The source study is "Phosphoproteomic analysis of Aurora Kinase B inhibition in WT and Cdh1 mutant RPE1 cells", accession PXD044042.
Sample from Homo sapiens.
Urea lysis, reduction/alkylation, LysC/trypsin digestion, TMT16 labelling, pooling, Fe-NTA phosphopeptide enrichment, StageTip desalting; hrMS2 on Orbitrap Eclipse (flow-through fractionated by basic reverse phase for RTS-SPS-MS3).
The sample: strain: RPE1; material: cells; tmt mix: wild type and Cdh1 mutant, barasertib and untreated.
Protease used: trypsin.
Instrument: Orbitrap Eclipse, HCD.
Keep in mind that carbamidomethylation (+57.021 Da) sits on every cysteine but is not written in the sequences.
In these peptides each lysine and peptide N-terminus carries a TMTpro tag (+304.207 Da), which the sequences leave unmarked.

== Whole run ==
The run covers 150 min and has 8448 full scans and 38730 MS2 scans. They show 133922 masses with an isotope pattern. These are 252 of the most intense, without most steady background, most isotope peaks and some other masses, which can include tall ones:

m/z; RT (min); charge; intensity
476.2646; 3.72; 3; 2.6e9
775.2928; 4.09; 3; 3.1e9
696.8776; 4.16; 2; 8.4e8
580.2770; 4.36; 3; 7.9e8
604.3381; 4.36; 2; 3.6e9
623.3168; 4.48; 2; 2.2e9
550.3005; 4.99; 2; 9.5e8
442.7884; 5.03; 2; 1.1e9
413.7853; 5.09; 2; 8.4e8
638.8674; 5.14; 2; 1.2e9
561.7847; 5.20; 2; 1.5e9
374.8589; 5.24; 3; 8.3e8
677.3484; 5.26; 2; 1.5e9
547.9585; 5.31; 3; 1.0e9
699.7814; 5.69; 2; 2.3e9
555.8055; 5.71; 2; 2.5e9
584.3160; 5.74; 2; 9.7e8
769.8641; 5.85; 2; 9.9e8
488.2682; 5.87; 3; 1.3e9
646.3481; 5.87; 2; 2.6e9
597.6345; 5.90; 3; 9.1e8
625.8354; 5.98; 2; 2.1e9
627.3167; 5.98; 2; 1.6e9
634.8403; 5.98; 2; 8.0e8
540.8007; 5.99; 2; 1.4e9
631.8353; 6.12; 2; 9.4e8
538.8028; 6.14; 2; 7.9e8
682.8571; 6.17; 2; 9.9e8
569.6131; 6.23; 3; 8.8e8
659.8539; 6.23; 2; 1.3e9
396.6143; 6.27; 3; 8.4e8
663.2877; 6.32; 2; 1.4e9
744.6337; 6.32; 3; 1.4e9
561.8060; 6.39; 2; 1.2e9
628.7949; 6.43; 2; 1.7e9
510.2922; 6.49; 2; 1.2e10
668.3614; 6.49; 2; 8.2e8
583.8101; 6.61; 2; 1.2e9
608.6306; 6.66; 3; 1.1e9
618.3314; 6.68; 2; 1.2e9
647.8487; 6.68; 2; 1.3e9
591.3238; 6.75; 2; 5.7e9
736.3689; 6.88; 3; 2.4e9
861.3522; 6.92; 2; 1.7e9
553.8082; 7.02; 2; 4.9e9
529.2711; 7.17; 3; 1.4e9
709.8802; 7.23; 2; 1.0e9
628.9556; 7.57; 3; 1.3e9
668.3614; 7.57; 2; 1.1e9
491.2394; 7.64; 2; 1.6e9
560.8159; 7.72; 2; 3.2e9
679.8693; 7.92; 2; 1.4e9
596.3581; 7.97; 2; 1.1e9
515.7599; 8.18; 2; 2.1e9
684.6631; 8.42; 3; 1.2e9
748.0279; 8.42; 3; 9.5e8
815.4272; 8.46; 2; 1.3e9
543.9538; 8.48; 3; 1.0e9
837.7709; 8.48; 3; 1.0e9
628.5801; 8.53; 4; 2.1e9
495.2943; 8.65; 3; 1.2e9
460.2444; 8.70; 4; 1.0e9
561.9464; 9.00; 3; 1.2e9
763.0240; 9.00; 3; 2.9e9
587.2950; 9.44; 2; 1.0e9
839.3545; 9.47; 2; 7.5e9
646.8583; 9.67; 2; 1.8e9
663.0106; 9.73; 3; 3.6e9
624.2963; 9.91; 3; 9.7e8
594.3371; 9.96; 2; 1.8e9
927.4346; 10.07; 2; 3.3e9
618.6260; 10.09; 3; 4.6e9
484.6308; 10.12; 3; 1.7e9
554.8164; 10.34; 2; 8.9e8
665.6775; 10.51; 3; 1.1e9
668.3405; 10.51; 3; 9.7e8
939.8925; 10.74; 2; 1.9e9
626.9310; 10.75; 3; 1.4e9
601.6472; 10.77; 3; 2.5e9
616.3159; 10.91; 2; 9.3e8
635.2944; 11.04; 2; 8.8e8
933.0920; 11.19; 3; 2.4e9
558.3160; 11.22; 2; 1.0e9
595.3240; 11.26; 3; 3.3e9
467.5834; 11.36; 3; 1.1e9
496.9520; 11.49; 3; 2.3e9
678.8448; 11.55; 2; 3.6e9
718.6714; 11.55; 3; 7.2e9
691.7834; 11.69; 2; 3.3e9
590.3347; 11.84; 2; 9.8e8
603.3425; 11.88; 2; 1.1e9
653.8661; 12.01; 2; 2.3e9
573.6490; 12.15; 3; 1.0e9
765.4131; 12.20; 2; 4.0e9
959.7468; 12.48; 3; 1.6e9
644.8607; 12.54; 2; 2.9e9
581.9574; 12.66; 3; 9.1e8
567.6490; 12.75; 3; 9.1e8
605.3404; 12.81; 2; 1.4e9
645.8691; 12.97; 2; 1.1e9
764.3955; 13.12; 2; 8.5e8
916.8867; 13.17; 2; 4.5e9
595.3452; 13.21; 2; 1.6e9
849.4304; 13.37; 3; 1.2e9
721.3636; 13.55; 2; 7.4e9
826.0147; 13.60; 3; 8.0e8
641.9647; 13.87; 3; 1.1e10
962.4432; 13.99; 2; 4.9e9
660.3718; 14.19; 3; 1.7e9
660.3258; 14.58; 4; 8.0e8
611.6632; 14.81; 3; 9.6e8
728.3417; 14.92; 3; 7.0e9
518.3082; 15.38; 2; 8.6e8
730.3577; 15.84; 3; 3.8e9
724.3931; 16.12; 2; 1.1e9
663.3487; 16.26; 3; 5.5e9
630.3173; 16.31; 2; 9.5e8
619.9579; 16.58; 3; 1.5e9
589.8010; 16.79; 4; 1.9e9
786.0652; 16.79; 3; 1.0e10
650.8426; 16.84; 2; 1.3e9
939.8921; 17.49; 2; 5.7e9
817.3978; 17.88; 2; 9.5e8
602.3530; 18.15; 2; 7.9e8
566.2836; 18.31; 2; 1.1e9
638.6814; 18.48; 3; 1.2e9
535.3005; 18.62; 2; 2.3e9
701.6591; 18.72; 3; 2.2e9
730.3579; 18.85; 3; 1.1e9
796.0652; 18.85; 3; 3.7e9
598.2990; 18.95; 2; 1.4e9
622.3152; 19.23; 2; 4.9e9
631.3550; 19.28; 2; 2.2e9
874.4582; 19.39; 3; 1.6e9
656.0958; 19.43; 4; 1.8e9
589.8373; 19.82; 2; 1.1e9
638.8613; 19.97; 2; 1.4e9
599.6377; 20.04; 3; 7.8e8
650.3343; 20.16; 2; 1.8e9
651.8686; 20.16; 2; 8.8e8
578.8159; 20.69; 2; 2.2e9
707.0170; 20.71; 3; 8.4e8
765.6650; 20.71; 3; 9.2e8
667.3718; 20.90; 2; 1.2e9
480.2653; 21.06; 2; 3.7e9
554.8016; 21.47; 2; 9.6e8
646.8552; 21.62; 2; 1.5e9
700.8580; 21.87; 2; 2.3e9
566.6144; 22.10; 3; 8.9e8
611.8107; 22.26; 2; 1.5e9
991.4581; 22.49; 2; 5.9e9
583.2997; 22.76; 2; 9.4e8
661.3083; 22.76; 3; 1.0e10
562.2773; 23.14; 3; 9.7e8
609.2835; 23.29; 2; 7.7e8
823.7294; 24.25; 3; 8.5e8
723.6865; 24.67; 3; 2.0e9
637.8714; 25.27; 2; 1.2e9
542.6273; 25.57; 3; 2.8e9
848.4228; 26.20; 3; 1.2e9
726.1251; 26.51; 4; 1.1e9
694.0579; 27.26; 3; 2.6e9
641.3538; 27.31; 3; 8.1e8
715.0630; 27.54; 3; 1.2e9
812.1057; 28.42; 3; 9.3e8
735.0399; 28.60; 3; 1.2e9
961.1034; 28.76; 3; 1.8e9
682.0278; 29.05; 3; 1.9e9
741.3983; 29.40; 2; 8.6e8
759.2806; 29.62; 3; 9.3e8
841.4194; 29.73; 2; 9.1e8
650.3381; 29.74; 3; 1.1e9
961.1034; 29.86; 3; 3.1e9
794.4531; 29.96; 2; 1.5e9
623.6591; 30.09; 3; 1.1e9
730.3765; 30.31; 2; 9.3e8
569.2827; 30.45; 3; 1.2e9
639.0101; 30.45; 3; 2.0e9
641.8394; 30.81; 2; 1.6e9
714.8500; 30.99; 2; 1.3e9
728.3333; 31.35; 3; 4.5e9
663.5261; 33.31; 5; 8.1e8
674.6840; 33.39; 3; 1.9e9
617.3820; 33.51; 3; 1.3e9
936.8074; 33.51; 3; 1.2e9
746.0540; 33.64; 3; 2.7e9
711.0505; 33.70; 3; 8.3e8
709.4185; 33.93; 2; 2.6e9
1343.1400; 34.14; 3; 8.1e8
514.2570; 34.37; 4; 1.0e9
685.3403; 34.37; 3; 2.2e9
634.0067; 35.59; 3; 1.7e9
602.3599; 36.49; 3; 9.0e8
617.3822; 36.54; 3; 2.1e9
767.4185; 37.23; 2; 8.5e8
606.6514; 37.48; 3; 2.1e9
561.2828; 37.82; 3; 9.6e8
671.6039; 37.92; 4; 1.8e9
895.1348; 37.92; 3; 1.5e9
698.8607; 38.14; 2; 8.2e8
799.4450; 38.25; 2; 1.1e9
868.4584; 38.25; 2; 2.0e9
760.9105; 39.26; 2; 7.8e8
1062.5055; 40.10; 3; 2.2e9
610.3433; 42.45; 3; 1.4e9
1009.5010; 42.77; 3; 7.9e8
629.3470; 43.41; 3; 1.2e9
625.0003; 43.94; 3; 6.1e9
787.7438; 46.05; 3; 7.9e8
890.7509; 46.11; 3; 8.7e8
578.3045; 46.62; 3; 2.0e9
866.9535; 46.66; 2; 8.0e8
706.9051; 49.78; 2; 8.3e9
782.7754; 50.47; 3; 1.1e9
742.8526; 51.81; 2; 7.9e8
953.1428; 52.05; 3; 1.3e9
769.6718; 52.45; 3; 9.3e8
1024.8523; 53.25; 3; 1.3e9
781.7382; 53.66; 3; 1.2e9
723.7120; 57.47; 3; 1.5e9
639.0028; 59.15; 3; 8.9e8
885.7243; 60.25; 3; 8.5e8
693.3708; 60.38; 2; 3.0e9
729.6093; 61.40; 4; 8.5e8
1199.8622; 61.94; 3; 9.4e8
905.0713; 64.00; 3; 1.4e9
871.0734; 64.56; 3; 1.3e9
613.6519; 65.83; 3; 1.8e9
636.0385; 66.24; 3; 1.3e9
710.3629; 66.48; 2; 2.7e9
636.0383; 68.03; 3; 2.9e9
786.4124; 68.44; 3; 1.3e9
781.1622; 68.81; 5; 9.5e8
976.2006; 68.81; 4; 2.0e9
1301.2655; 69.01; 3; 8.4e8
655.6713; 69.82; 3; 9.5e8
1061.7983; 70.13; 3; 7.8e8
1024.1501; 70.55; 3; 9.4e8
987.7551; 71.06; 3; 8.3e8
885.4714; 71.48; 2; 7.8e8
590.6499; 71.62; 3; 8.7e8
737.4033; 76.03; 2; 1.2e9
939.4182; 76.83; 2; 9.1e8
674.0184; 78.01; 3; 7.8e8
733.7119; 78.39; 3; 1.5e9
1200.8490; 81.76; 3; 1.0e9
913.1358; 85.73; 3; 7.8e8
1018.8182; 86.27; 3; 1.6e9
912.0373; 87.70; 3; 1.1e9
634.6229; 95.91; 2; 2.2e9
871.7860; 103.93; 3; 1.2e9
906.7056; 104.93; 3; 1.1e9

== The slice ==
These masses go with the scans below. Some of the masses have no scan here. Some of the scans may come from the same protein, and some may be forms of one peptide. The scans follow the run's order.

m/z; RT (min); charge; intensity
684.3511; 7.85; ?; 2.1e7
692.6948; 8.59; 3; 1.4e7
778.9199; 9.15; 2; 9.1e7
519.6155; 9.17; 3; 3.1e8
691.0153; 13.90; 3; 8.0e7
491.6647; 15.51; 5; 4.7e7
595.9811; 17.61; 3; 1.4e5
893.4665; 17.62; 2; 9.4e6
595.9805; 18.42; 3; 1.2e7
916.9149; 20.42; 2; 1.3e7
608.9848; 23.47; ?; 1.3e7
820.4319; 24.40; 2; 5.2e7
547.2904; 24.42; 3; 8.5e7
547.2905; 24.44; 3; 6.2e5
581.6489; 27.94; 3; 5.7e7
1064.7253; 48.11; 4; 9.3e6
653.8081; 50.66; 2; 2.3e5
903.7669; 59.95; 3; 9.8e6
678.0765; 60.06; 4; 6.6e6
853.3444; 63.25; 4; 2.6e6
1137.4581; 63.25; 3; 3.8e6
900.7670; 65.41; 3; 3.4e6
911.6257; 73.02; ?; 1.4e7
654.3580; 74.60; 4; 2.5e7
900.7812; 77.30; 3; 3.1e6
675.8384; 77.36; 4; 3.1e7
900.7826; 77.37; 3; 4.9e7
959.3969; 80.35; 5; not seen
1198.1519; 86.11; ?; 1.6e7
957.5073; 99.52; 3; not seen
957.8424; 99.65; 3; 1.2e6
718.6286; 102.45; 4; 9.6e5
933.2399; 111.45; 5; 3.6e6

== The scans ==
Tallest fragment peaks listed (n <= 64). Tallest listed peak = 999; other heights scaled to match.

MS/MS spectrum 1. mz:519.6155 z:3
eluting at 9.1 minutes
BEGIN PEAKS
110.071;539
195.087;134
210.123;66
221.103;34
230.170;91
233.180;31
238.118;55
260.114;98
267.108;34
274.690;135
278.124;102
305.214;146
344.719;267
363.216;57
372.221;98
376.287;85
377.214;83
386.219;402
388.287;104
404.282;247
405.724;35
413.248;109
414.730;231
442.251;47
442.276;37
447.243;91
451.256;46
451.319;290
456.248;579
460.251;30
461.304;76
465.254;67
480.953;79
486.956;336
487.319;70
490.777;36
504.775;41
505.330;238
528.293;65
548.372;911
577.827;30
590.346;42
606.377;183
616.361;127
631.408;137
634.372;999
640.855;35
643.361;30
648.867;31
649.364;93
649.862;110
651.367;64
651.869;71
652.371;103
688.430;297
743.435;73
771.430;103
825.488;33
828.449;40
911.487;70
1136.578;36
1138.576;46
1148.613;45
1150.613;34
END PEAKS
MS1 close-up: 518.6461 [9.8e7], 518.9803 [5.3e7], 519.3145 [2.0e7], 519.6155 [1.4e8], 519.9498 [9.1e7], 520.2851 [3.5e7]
Matched peaks: 451.319 y1, 548.372 y2, 274.690 y2^2, 404.282 b1, 505.330 b2, 634.372 b3, 771.430 b4, 386.219 b4^2, 828.449 b5, 414.730 b5^2, 631.408 y3-98, 688.430 y4-98, 344.719 y4-98^2, 825.488 y5-98, 413.248 y5-98^2, 528.293 y7-98^2, 487.319 b2-18, 616.361 b3-18, 377.214 b4-18^2, 405.724 b5-18^2, 911.487 b6-98, 456.248 b6-98^2, 504.775 b7-98^2, 376.287 a1, 606.377 a3, 743.435 a4, 486.956 precursor-98^3, 195.087 int HG, 267.108 int EH, 110.071 immonium H, 305.214 whole tag
Rank 1: VTEHGT[+79.9663]PK 0.99

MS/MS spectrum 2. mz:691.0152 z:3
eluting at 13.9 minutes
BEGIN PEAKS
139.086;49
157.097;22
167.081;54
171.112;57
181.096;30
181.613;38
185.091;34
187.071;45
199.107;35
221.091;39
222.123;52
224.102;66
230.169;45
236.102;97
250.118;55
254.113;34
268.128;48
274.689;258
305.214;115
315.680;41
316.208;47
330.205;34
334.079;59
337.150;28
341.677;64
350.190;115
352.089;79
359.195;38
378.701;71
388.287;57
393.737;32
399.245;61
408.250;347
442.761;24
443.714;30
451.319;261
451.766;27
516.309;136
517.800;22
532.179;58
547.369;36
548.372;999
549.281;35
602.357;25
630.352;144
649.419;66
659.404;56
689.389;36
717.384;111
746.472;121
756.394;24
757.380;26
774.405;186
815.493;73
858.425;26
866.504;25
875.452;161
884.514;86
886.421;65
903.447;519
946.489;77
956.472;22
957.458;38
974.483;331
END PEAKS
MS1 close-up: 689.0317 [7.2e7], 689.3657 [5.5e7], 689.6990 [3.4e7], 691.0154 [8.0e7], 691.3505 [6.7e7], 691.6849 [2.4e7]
Matched peaks: 451.319 y1, 548.372 y2, 274.689 y2^2, 649.419 y3, 746.472 y4, 549.281 y7^2, 516.309 b2, 630.352 b3, 717.384 b4, 774.405 b5, 903.447 b6, 974.483 b7, 316.208 y3-18^2, 815.493 y5-98, 408.250 y5-98^2, 451.766 y6-98^2, 756.394 b5-18, 757.380 b5-17, 886.421 b6-17, 956.472 b7-18, 957.458 b7-17, 602.357 a3, 689.389 a4, 875.452 a6, 946.489 a7, 157.097 int PS-28, 167.081 int PS-18, 171.112 int PT-28, 181.096 int PT-18, 185.091 int PS, 187.071 int GE, 199.107 int PT, 334.079 int PSS[+79.9663]-18, 352.089 int PSS[+79.9663], 305.214 whole tag
Rank 1: PNNSGEAPSS[+79.9663]PTPK 0.95

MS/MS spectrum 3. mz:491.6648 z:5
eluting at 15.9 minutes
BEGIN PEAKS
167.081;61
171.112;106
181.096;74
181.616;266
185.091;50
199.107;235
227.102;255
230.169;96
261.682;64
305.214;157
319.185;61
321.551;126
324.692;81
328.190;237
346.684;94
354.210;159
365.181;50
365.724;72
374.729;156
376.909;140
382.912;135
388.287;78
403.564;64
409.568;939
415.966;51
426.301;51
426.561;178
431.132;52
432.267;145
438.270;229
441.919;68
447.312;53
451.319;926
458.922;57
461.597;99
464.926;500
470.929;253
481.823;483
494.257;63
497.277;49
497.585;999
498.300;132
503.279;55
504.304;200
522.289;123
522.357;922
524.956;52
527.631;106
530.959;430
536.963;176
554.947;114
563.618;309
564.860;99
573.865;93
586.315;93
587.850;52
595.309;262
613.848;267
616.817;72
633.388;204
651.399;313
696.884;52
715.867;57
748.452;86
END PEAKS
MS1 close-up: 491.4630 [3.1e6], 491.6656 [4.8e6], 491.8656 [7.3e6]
Matched peaks: 451.319 y1, 522.357 y2, 261.682 y2^2, 651.399 y3, 748.452 y4, 374.729 y4^2, 447.312 b2^2, 354.210 b3^3, 633.388 y3-18, 365.724 y4-18^2, 481.823 b3-98^2, 613.848 b5-98^2, 305.214 whole tag
Rank 1: KRS[+79.9663]PS[+79.9663]PSPTPEAK 0.50; else KRS[+79.9663]PSPS[+79.9663]PTPEAK 0.35; else KRS[+79.9663]PSPSPT[+79.9663]PEAK 0.10
The fragments leave the site open.

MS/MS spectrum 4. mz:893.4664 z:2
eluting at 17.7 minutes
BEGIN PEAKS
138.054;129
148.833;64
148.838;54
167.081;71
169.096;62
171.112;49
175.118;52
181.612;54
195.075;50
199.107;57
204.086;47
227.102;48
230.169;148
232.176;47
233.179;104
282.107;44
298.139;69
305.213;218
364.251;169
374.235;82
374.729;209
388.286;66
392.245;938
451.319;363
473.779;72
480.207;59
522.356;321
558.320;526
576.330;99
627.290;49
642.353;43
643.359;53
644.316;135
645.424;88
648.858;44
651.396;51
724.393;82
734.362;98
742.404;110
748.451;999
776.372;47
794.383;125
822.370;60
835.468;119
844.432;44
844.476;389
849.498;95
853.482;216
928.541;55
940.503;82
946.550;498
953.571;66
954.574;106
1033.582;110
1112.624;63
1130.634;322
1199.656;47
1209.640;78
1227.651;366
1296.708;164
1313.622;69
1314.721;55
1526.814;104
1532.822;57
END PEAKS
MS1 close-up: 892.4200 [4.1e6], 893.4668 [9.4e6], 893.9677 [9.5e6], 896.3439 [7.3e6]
Matched peaks: 451.319 y1, 522.356 y2, 651.396 y3, 748.451 y4, 849.498 y5, 946.550 y6, 473.779 y6^2, 1033.582 y7, 1130.634 y8, 392.245 b1, 928.541 y6-18, 1112.624 y8-18, 1199.656 y9-98, 1296.708 y10-98, 648.858 y10-98^2, 558.320 b3-98, 742.404 b5-98, 822.370 b5-18, 940.503 b7-98, 364.251 a1, 844.476 precursor-98^2, 171.112 int PT-28, 199.107 int PT, 227.102 int PE, 298.139 int PEA, 305.213 whole tag
Rank 1: SPS[+79.9663]PSPTPEAK 0.98

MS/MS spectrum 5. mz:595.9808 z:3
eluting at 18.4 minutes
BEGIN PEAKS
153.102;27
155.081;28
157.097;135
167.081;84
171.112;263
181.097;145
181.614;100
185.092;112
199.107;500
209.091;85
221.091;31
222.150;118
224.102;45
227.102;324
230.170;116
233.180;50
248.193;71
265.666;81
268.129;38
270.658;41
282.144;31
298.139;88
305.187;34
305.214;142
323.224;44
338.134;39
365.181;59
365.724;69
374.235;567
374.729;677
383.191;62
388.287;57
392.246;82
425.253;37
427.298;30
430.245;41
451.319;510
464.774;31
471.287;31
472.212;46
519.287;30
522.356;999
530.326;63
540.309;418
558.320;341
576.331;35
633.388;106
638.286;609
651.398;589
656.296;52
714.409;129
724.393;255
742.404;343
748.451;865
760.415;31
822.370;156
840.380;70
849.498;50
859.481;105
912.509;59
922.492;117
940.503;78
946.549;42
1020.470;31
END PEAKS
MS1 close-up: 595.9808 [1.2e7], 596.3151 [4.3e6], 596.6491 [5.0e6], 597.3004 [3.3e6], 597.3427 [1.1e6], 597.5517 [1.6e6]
The same neutral mass as scan 4, at another charge. A modification may sit on another residue here, which would move the fragments between the two sites. Recurring here: that scan's y1, y2, y3, y4, y5 and y6.
Matched peaks: 451.319 y1, 522.356 y2, 651.398 y3, 748.451 y4, 374.729 y4^2, 849.498 y5, 425.253 y5^2, 946.549 y6, 472.212 b1, 656.296 b3, 840.380 b5, 633.388 y3-18, 365.724 y4-18^2, 464.774 y6-18^2, 471.287 b2-98, 558.320 b3-98, 638.286 b3-18, 742.404 b5-98, 822.370 b5-18, 940.503 b7-98, 1020.470 b7-18, 157.097 int PS-28, 167.081 int PS-18, 171.112 int PT-28, 181.097 int PT-18, 185.092 int PS, 199.107 int PT, 209.091 int PE-18, 227.102 int PE, 282.144 int PSP, 298.139 int PEA, 383.191 int PSPT, 305.214 whole tag
Rank 1: S[+79.9663]PSPSPTPEAK 0.95

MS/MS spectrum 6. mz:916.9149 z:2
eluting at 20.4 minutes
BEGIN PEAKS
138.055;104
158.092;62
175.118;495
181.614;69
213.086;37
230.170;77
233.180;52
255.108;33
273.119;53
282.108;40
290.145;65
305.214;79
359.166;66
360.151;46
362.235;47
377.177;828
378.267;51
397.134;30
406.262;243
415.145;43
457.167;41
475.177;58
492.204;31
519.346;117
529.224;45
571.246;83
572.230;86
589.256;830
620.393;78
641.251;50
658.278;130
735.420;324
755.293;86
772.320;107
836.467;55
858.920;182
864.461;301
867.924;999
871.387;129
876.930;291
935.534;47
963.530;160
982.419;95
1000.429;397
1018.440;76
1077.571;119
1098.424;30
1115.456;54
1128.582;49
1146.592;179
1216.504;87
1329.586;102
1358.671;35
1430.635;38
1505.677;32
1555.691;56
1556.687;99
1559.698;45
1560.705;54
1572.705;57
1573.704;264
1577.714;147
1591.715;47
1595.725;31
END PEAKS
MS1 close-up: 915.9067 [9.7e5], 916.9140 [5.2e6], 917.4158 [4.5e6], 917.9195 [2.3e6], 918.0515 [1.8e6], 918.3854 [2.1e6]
Matched peaks: 175.118 y1, 290.145 y2, 377.177 y3, 492.204 y4, 589.256 y5, 406.262 b1, 519.346 b2, 620.393 b3, 735.420 b4, 864.461 b5, 963.530 b6, 1077.571 b7, 158.092 y1-17, 273.119 y2-17, 359.166 y3-18, 360.151 y3-17, 475.177 y4-17, 571.246 y5-18, 572.230 y5-17, 658.278 y6-98, 772.320 y7-98, 871.387 y8-98, 1000.429 y9-98, 1115.456 y10-98, 1216.504 y11-98, 1329.586 y12-98, 1146.592 b8-98, 1358.671 b10-98, 378.267 a1, 836.467 a5, 935.534 a6, 867.924 precursor-98^2, 213.086 int PD, 415.145 int PDSD, 305.214 whole tag
Rank 1: TLTDEVNS[+79.9663]PDSDR 0.99

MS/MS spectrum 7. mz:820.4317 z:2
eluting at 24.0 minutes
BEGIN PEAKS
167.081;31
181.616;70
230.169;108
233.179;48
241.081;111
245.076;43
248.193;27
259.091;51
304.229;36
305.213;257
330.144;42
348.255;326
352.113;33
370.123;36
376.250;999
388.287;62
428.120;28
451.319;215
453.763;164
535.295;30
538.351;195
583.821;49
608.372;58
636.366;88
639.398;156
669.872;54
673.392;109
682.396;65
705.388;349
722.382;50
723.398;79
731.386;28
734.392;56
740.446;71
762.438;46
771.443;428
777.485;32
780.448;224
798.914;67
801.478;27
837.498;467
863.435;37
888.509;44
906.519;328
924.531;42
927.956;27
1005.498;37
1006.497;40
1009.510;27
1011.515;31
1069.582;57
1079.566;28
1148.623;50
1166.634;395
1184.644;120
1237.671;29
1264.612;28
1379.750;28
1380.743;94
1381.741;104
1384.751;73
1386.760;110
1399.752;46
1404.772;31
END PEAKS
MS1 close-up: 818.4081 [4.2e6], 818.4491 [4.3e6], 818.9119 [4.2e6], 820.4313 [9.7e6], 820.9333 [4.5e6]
Matched peaks: 451.319 y1, 538.351 y2, 639.398 y3, 740.446 y4, 837.498 y5, 1264.612 y8, 376.250 b1, 636.366 b3, 906.519 y6-98, 453.763 y6-98^2, 1069.582 y7-98, 535.295 y7-98^2, 1166.634 y8-98, 583.821 y8-98^2, 705.388 b4-98, 348.255 a1, 608.372 a3, 771.443 precursor-98^2, 428.120 int PYS[+79.9663], 305.213 whole tag
Rank 1: APYS[+79.9663]PTTSK 0.99

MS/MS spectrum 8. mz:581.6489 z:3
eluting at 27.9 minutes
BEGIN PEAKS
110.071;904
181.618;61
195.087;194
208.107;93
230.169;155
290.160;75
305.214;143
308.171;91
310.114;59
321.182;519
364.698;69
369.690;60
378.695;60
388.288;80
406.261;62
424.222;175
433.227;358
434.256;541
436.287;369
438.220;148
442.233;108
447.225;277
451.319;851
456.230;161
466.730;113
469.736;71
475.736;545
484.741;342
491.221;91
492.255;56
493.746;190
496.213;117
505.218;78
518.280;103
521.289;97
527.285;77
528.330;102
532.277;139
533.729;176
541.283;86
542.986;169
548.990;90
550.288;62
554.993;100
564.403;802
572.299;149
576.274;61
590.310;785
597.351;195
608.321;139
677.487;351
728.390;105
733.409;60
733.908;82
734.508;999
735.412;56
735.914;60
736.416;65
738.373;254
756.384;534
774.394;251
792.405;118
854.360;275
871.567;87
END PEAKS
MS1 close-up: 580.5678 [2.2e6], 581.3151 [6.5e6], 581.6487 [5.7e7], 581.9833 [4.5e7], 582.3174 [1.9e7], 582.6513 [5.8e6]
Matched peaks: 451.319 y1, 564.403 y2, 677.487 y3, 734.508 y4, 871.567 y5, 436.287 y5^2, 528.330 y7^2, 434.256 b1, 521.289 b2, 505.218 b6^2, 533.729 b7^2, 590.310 b3-98, 774.394 b5-98, 854.360 b5-18, 456.230 b6-98^2, 496.213 b6-18^2, 484.741 b7-98^2, 541.283 b8-98^2, 406.261 a1, 548.990 precursor-98^3, 195.087 int HG, 308.171 int HGL, 492.255 int PSHGL, 110.071 immonium H, 305.214 whole tag
Rank 1: ESS[+79.9663]PSHGLLK 0.95

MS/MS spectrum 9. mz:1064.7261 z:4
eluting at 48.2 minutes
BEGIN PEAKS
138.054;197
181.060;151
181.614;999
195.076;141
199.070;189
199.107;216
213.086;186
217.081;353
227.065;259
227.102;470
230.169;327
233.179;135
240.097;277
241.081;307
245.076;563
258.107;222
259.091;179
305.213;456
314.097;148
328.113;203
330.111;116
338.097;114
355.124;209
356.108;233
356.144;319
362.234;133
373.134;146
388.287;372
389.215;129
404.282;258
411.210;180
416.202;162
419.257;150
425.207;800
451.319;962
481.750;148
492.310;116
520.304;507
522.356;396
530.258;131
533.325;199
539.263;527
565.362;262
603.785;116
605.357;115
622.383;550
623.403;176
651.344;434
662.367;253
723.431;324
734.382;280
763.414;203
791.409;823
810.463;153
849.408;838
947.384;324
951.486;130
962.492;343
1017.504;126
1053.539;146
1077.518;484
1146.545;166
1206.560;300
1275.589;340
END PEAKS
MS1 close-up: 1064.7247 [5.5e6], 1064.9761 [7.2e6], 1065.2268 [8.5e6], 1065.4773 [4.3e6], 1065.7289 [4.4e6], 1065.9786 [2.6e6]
Matched peaks: 451.319 y1, 565.362 y2, 622.383 y3, 723.431 y4, 810.463 y5, 1053.539 y7, 951.486 y12^2, 362.234 b1, 419.257 b2, 520.304 b3, 651.344 b4, 947.384 b6, 605.357 y3-17, 734.382 b5-98, 849.408 b6-98, 962.492 b7-98, 1077.518 b8-98, 1206.560 b9-98, 492.310 a3, 355.124 int DEQ-18, 373.134 int DEQ, 305.213 whole tag
Rank 1: GGTMT[+79.9663]DLDEQEDESMETTGKDEDENSTGNK 0.99

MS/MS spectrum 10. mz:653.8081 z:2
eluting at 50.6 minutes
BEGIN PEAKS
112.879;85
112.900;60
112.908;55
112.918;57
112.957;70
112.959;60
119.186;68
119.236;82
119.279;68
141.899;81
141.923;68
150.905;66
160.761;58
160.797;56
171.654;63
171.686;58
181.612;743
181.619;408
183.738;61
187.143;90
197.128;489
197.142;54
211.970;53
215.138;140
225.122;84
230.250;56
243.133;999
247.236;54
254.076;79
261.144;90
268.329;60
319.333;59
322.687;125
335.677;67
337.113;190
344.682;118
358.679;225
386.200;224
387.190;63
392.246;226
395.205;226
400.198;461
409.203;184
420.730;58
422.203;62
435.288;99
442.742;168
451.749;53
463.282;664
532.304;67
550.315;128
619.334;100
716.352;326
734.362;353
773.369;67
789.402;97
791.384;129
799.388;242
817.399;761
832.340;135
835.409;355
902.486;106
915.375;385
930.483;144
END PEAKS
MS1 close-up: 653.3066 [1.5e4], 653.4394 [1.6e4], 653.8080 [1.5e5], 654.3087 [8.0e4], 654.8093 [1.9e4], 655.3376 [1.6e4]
Matched peaks: 261.144 y2, 915.375 y8, 392.246 b1, 463.282 b2, 550.315 b3, 832.340 b5, 243.133 y2-18, 817.399 y8-98, 532.304 b3-18, 619.334 b4-98, 734.362 b5-98, 835.409 b6-98, 435.288 a2
Rank 1: SASS[+79.9663]DTIEL 0.95

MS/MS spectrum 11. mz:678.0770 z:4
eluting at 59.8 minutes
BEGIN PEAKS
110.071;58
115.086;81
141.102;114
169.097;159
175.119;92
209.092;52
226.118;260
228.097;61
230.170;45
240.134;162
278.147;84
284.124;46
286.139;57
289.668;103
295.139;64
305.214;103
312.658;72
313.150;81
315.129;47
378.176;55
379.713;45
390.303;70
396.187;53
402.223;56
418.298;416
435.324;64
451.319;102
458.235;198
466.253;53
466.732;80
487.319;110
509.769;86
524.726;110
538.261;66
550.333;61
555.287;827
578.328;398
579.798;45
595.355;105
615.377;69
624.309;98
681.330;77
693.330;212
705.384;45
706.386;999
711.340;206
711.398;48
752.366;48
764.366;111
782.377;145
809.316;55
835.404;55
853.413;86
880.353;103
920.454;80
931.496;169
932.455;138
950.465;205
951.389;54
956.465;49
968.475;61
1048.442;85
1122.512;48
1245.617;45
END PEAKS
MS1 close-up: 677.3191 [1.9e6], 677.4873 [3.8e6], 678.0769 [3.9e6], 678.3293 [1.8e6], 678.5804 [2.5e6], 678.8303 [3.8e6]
Matched peaks: 175.119 y1, 458.235 y4, 555.287 y5, 278.147 y5^2, 809.316 y7, 880.353 y8, 951.389 y9, 1048.442 y10, 524.726 y10^2, 418.298 b1, 578.328 b2, 706.386 b3, 931.496 b5, 538.261 y5-17, 624.309 y6-98, 312.658 y6-98^2, 711.340 y7-98, 782.377 y8-98, 853.413 y9-98, 950.465 y10-98, 1122.512 y12-98, 1245.617 b9-18, 390.303 a1, 550.333 a2, 141.102 int PA-28, 169.097 int PA, 226.118 int QP, 240.134 int PAA, 284.124 int DPA, 286.139 int LGD, 295.139 int PQS-18, 313.150 int PQS, 305.214 whole tag
Rank 1: LCQPQSTGSLLGDPAASS[+79.9663]PPGER 0.98

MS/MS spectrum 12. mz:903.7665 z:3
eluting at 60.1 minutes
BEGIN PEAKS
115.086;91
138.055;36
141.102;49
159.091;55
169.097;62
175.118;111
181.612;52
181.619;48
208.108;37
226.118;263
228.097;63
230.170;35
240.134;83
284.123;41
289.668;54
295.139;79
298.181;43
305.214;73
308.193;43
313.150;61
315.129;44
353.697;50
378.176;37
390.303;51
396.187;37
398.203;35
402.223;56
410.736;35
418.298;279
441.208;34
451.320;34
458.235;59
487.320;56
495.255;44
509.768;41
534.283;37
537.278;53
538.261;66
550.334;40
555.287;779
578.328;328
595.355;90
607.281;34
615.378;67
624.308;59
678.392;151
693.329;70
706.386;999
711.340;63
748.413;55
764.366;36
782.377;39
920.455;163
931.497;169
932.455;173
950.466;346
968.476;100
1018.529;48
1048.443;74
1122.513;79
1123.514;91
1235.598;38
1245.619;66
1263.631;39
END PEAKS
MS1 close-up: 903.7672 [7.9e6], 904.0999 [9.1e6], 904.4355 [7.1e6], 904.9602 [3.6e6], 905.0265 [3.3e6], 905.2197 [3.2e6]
Same neutral mass as scan 11, in a different charge state and at about the same time. The peaks in common include that scan's b1, b2, b3, b5, y1, y4, y5 and y10.
Matched peaks: 175.118 y1, 458.235 y4, 555.287 y5, 1048.443 y10, 418.298 b1, 578.328 b2, 706.386 b3, 931.497 b5, 1018.529 b6, 1263.631 b9, 441.208 y4-17, 537.278 y5-18, 538.261 y5-17, 624.308 y6-98, 711.340 y7-98, 782.377 y8-98, 950.466 y10-98, 1122.513 y12-98, 1235.598 y13-98, 1245.619 b9-18, 390.303 a1, 550.334 a2, 678.392 a3, 141.102 int PA-28, 169.097 int PA, 226.118 int QP, 240.134 int PAA, 284.123 int DPA, 295.139 int PQS-18, 313.150 int PQS, 305.214 whole tag, 1123.514 y12-98 isotope
Rank 1: LCQPQSTGSLLGDPAASS[+79.9663]PPGER 0.95

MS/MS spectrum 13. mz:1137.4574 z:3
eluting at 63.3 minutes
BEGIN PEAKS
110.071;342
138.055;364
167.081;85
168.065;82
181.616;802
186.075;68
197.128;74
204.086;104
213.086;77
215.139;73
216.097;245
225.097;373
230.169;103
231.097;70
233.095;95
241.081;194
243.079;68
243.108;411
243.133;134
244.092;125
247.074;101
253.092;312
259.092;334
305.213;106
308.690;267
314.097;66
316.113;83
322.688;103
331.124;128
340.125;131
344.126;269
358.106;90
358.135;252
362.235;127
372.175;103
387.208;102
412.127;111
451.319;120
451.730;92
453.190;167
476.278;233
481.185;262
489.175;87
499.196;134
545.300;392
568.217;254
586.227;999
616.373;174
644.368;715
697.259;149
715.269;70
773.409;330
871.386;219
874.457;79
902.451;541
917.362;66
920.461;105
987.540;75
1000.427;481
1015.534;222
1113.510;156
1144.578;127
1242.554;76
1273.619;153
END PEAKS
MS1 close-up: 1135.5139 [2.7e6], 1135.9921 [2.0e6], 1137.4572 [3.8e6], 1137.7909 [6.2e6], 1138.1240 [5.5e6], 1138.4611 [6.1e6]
Matched peaks: 243.108 y2, 358.135 y3, 489.175 y4, 586.227 y5, 715.269 y6, 917.362 y8, 362.235 b1, 476.278 b2, 871.386 b5, 1000.427 b6, 1113.510 b7, 1242.554 b8, 225.097 y2-18, 340.125 y3-18, 568.217 y5-18, 697.259 y6-18, 545.300 b3-98, 644.368 b4-98, 773.409 b5-98, 902.451 b6-98, 1015.534 b7-98, 1144.578 b8-98, 1273.619 b9-98, 213.086 int TE-18, 215.139 int EL-28, 216.097 int SQ, 231.097 int TE, 233.095 int MT, 241.081 int EE-18, 243.133 int EL, 244.092 int QD, 247.074 int MD, 253.092 int DH, 259.092 int EE, 316.113 int DAE, 331.124 int DSQ, 344.126 int PMD, 372.175 int EEL, 481.185 int PMDH, 110.071 immonium H, 305.213 whole tag
Rank 1: GNS[+79.9663]VEELEEMDSQDAEMTNTTEPMDHS 0.99

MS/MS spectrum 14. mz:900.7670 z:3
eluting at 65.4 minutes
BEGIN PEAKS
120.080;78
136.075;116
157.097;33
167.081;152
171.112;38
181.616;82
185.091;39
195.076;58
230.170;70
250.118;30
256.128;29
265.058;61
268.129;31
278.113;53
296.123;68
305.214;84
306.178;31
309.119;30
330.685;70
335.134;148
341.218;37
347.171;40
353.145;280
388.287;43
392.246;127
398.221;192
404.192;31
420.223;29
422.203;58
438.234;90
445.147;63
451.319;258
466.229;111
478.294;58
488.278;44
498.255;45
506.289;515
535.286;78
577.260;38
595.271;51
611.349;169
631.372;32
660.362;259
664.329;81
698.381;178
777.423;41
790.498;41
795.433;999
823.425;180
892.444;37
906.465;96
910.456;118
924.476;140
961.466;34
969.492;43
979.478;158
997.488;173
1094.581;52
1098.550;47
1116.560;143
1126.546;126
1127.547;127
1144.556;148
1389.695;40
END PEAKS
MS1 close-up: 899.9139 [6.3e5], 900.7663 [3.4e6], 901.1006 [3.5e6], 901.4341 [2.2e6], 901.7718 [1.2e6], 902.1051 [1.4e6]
Matched peaks: 451.319 y1, 611.349 y2, 306.178 y2^2, 698.381 y3, 795.433 y4, 398.221 y4^2, 924.476 y5, 1094.581 y7, 392.246 b1, 506.289 b2, 660.362 b4, 823.425 b5, 910.456 b6, 997.488 b7, 1144.556 b8, 777.423 y4-18, 906.465 y5-18, 488.278 b2-18, 892.444 b6-18, 979.478 b7-18, 1126.546 b8-18, 478.294 a2, 969.492 a7, 1116.560 a8, 157.097 int PS-28, 167.081 int PS-18, 171.112 int GL, 185.091 int PS, 256.128 int PTG, 265.058 int PS[+79.9663], 498.255 int PTGLE, 120.080 immonium F, 136.075 immonium Y, 305.214 whole tag, 1127.547 b8-18 isotope
Rank 1: SNPGYSSFPS[+79.9663]PTGLEPSCK 0.90; else SNPGYSSFPSPT[+79.9663]GLEPSCK 0.10
The fragments leave the site open.

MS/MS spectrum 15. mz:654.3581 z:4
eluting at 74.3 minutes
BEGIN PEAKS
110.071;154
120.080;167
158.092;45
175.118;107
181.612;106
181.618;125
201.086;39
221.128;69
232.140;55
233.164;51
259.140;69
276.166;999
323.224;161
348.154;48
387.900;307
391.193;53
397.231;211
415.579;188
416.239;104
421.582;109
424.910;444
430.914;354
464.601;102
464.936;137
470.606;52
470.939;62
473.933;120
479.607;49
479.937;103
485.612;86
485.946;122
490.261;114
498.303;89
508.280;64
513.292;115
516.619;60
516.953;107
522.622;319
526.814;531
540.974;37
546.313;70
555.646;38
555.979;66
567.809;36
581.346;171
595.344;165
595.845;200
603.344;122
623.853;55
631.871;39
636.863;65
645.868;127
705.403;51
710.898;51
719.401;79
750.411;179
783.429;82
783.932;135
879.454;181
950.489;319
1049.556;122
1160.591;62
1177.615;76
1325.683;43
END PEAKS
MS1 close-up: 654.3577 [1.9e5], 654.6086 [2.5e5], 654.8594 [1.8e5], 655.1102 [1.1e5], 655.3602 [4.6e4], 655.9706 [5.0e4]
Matched peaks: no assignments
Rank 1: unassigned

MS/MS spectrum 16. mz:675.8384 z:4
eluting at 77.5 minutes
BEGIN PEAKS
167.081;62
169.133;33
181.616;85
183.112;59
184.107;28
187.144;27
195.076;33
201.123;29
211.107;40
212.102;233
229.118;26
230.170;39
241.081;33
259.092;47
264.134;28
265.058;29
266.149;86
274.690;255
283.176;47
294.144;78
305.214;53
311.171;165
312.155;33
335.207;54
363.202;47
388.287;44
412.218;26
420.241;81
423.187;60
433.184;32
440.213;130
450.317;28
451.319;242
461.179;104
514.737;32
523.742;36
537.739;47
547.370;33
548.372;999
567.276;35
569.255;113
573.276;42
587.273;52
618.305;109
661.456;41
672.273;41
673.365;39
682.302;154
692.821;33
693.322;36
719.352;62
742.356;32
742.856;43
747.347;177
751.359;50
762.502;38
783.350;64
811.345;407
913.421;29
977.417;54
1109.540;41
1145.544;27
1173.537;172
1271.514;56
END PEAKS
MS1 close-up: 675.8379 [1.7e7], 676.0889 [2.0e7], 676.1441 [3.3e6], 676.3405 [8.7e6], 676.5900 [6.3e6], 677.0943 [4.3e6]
Matched peaks: 451.319 y1, 548.372 y2, 274.690 y2^2, 661.456 y3, 762.502 y4, 420.241 b1, 567.276 b2, 682.302 b3, 811.345 b4, 1271.514 b8, 618.305 b3-64, 747.347 b4-64, 977.417 b6-98, 1173.537 b8-98, 783.350 a4, 183.112 int VT-18, 184.107 int PN-28, 201.123 int VT, 211.107 int VE-18, 212.102 int PN, 229.118 int VE, 241.081 int EE-18, 259.092 int EE, 265.058 int PS[+79.9663], 311.171 int VPN, 440.213 int PNVE, 461.179 int PS[+79.9663]PV, 569.255 int PNVEE, 672.273 int PS[+79.9663]PVPN, 305.214 whole tag
Rank 1: DM[+15.9949]DEPS[+79.9663]PVPNVEEVTLPK 0.99

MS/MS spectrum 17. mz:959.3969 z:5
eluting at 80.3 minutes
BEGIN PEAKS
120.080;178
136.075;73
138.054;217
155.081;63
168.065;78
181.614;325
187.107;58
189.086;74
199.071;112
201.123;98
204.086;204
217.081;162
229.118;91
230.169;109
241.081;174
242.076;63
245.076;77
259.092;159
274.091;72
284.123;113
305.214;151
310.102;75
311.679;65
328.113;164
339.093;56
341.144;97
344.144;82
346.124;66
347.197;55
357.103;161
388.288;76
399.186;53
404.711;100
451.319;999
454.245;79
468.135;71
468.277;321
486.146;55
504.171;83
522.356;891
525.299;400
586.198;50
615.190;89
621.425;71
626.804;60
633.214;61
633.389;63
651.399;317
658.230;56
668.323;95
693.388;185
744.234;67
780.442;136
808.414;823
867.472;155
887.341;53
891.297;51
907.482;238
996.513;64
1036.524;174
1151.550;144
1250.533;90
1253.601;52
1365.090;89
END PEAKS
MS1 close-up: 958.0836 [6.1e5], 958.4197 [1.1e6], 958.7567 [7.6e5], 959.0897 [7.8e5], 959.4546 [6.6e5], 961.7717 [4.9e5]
Matched peaks: no assignments
Rank 1: none found

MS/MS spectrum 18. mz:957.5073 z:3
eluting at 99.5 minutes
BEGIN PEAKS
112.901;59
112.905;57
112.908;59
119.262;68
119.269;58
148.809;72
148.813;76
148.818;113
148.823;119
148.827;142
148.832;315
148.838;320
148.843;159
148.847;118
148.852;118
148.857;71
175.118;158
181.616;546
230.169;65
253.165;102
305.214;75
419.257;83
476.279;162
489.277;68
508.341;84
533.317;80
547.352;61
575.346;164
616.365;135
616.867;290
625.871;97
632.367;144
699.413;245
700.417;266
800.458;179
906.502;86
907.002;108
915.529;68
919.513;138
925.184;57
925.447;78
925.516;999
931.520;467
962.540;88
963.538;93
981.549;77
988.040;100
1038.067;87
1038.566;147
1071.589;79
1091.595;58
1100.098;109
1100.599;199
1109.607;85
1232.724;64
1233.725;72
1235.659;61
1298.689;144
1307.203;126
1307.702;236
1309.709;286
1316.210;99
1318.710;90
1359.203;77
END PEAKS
Matched peaks: 175.118 y1, 489.277 y4, 699.413 y6, 419.257 b1, 476.279 b2, 575.346 b3, 632.367 b4, 800.458 b6, 962.540 y9-98, 616.365 y11-98^2, 547.352 a3, 305.214 whole tag, 963.538 y9-98 isotope
Rank 1: NGVGPAPSLSELDLRPPS[+79.9663]PINLSR 0.85

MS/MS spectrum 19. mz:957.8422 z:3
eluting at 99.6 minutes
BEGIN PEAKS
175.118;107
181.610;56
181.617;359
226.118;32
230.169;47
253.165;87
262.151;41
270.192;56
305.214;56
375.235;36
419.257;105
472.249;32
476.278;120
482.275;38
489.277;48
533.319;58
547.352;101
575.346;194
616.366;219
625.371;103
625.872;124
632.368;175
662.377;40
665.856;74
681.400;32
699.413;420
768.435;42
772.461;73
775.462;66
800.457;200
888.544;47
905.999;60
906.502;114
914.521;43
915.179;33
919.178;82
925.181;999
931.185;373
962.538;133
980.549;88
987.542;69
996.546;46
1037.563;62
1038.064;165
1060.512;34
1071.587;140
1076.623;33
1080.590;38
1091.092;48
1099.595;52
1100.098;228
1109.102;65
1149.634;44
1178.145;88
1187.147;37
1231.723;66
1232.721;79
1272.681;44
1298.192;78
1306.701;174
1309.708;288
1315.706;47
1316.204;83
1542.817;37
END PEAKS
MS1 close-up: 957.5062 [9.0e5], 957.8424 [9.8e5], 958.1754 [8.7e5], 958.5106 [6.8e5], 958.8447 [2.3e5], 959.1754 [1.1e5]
Matched peaks: 175.118 y1, 262.151 y2, 375.235 y3, 489.277 y4, 699.413 y6, 1060.512 y9, 419.257 b1, 476.278 b2, 575.346 b3, 632.368 b4, 800.457 b6, 905.999 b15^2, 472.249 y4-17, 681.400 y6-18, 768.435 y7-98, 962.538 y9-98, 1231.723 y11-98, 616.366 y11-98^2, 1099.595 y21-98^2, 1080.590 b9-17, 1037.563 b18-98^2, 547.352 a3, 772.461 a6, 226.118 int GPA, 305.214 whole tag, 906.502 b15^2 isotope, 1038.064 b18-98^2 isotope, 1100.098 y21-98^2 isotope, 1232.721 y11-98 isotope
Rank 1: NGVGPAPSLSELDLRPPS[+79.9663]PINLSR isolated at M+1 0.99

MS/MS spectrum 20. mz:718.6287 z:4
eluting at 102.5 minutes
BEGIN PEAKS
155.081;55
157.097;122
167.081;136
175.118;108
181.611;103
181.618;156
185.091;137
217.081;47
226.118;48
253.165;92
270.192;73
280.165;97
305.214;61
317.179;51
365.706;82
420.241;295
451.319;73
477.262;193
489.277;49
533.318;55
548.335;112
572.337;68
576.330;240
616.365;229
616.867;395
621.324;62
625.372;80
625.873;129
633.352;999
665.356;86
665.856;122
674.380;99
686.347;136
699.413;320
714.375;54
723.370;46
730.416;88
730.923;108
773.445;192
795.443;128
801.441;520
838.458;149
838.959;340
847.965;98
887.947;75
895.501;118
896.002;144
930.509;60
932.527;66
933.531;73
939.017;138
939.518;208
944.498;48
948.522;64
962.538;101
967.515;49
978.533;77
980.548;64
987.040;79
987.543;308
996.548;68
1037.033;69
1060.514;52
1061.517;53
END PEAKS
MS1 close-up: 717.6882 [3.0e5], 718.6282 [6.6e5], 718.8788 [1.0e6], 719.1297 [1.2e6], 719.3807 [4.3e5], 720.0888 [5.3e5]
Against scan 18, the neutral mass is about 0.99 Da heavier. Recurring here: scan 18's y1, y4 and y6. Moved by the same mass: that scan's b1 to 420.241, b2 to 477.262, b3 to 576.330, b4 to 633.352, b6 to 801.441.
Matched peaks: 175.118 y1, 489.277 y4, 699.413 y6, 1060.514 y9, 665.356 y11^2, 420.241 b1, 477.262 b2, 576.330 b3, 633.352 b4, 801.441 b6, 962.538 y9-98, 616.365 y11-98^2, 838.458 y15-98^2, 987.040 y18-98^2, 967.515 b8-18, 548.335 a3, 773.445 a6, 714.375 precursor-17^4, 155.081 int GP, 157.097 int GV, 167.081 int PS-18, 185.091 int PS, 217.081 int SE, 226.118 int GPA, 270.192 int LR, 305.214 whole tag, 665.856 y11^2 isotope, 1061.517 y9 isotope
Rank 1: N[+0.9840]GVGPAPSLSELDLRPPS[+79.9663]PINLSR 0.90

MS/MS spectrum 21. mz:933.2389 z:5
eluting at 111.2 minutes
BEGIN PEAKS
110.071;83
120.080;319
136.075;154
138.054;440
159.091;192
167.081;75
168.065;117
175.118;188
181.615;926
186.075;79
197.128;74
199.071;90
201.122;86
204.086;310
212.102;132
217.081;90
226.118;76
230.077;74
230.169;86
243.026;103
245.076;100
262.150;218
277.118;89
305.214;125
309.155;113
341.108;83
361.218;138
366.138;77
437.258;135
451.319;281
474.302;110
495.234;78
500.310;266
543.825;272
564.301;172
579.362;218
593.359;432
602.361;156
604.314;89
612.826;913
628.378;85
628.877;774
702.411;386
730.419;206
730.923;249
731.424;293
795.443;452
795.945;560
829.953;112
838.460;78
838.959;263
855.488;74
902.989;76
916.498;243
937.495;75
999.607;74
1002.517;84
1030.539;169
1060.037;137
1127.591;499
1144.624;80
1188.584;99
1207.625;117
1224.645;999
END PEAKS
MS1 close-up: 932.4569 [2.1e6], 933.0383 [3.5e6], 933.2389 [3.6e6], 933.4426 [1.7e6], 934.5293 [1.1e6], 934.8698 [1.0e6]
Matched peaks: 175.118 y1, 262.150 y2, 361.218 y3, 474.302 y4, 602.361 y5, 730.419 y6, 916.498 y7, 1030.539 y8, 1127.591 y9, 564.301 y9^2, 1224.645 y10, 612.826 y10^2, 999.607 b3, 500.310 b3^2, 543.825 b4^2, 593.359 b5^2, 628.877 b6^2, 702.411 b7^2, 730.923 b8^2, 795.443 b9^2, 838.959 b10^2, 902.989 b11^2, 1207.625 y10-17, 604.314 y10-17^2, 829.953 b10-18^2, 937.495 b12-98^2, 199.071 int ES-18, 212.102 int PN, 217.081 int ES, 230.077 int ND, 245.076 int ED, 277.118 int FE, 309.155 int PPN, 495.234 int PPNW, 120.080 immonium F, 159.091 immonium W, 305.214 whole tag, 731.424 b8^2 isotope, 795.945 b9^2 isotope
Rank 1: KFDSVAFGESQS[+79.9663]EDEQFENDLETDPPNWQQLVSR isolated at M+2 0.70; else KFDSVAFGESQSEDEQFENDLET[+79.9663]DPPNWQQLVSR isolated at M+2 0.20; else KFDSVAFGES[+79.9663]QSEDEQFENDLETDPPNWQQLVSR isolated at M+2 0.10
The fragments leave the site open.

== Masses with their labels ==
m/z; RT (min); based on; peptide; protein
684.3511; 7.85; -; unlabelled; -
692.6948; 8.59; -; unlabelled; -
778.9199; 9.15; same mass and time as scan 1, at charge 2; VTEHGT[+79.9663]PK; ARHGEF12 (or a close relative)
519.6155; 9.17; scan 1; VTEHGT[+79.9663]PK; ARHGEF12 (or a close relative)
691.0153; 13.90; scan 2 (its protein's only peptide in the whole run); PNNSGEAPSS[+79.9663]PTPK; LIG3 (rests on one peptide)
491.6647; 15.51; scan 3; KRS[+79.9663]PS[+79.9663]PSPTPEAK (site uncertain); SMARCC2
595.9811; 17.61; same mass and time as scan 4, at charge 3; SPS[+79.9663]PSPTPEAK; SMARCC2
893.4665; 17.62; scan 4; SPS[+79.9663]PSPTPEAK; SMARCC2
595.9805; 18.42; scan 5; S[+79.9663]PSPSPTPEAK; SMARCC2
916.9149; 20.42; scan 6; TLTDEVNS[+79.9663]PDSDR; SMARCC2
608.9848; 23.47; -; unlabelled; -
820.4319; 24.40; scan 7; APYS[+79.9663]PTTSK; VCPIP1
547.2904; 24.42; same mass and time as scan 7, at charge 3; APYS[+79.9663]PTTSK; VCPIP1
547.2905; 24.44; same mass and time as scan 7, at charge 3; APYS[+79.9663]PTTSK; VCPIP1
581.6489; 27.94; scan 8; ESS[+79.9663]PSHGLLK; VCPIP1
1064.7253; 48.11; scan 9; GGTMT[+79.9663]DLDEQEDESMETTGKDEDENSTGNK; SMARCC2
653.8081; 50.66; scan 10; SASS[+79.9663]DTIEL; PRRT3
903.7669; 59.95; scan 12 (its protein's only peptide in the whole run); LCQPQSTGSLLGDPAASS[+79.9663]PPGER; ELL (rests on one peptide)
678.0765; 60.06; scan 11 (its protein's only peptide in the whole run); LCQPQSTGSLLGDPAASS[+79.9663]PPGER; ELL (rests on one peptide)
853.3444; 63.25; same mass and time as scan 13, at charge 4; GNS[+79.9663]VEELEEMDSQDAEMTNTTEPMDHS; VCPIP1
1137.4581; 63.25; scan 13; GNS[+79.9663]VEELEEMDSQDAEMTNTTEPMDHS; VCPIP1
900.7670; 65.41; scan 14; SNPGYSSFPS[+79.9663]PTGLEPSCK (site uncertain); RFFL
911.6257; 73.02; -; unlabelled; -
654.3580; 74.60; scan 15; unlabelled; -
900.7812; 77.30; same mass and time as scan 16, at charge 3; DM[+15.9949]DEPS[+79.9663]PVPNVEEVTLPK; SMARCC2
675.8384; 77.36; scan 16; DM[+15.9949]DEPS[+79.9663]PVPNVEEVTLPK; SMARCC2
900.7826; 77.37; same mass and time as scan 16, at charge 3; DM[+15.9949]DEPS[+79.9663]PVPNVEEVTLPK; SMARCC2
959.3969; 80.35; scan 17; unlabelled; -
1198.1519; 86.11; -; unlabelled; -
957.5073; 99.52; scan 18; NGVGPAPSLSELDLRPPS[+79.9663]PINLSR; PRRT3
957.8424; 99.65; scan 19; NGVGPAPSLSELDLRPPS[+79.9663]PINLSR isolated at M+1; PRRT3
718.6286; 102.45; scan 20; N[+0.9840]GVGPAPSLSELDLRPPS[+79.9663]PINLSR; PRRT3
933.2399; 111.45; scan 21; KFDSVAFGESQS[+79.9663]EDEQFENDLETDPPNWQQLVSR isolated at M+2 (site uncertain); ARHGEF12 (or a close relative)

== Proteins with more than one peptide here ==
- Scans 1 and 21: 2 peptides of Isoform 2 of Rho guanine nucleotide exchange factor 12 (ARHGEF12, Q9NZN5-2). These scans cover residues 712-719 and 723-756 of its 1525 residues. Each could also come from a close relative.
- Scans 3, 4, 5, 6, 9 and 16: 5 peptides of SWI/SNF complex subunit SMARCC2 (SMARCC2, Q8TAQ2). These scans cover residues 276-288, 300-312, 342-359 and 374-403 of its 1214 residues.
- Scans 7, 8 and 13: 3 peptides of Deubiquitinating protein VCPIP1 (VCPIP1, Q96JH7). These scans cover residues 765-773, 996-1005 and 1196-1222 of its 1222 residues.
- Scans 10, 18, 19 and 20: 2 peptides of Proline-rich transmembrane protein 3 (PRRT3, Q5FWE3). These scans cover residues 791-814 and 973-981 of its 981 residues.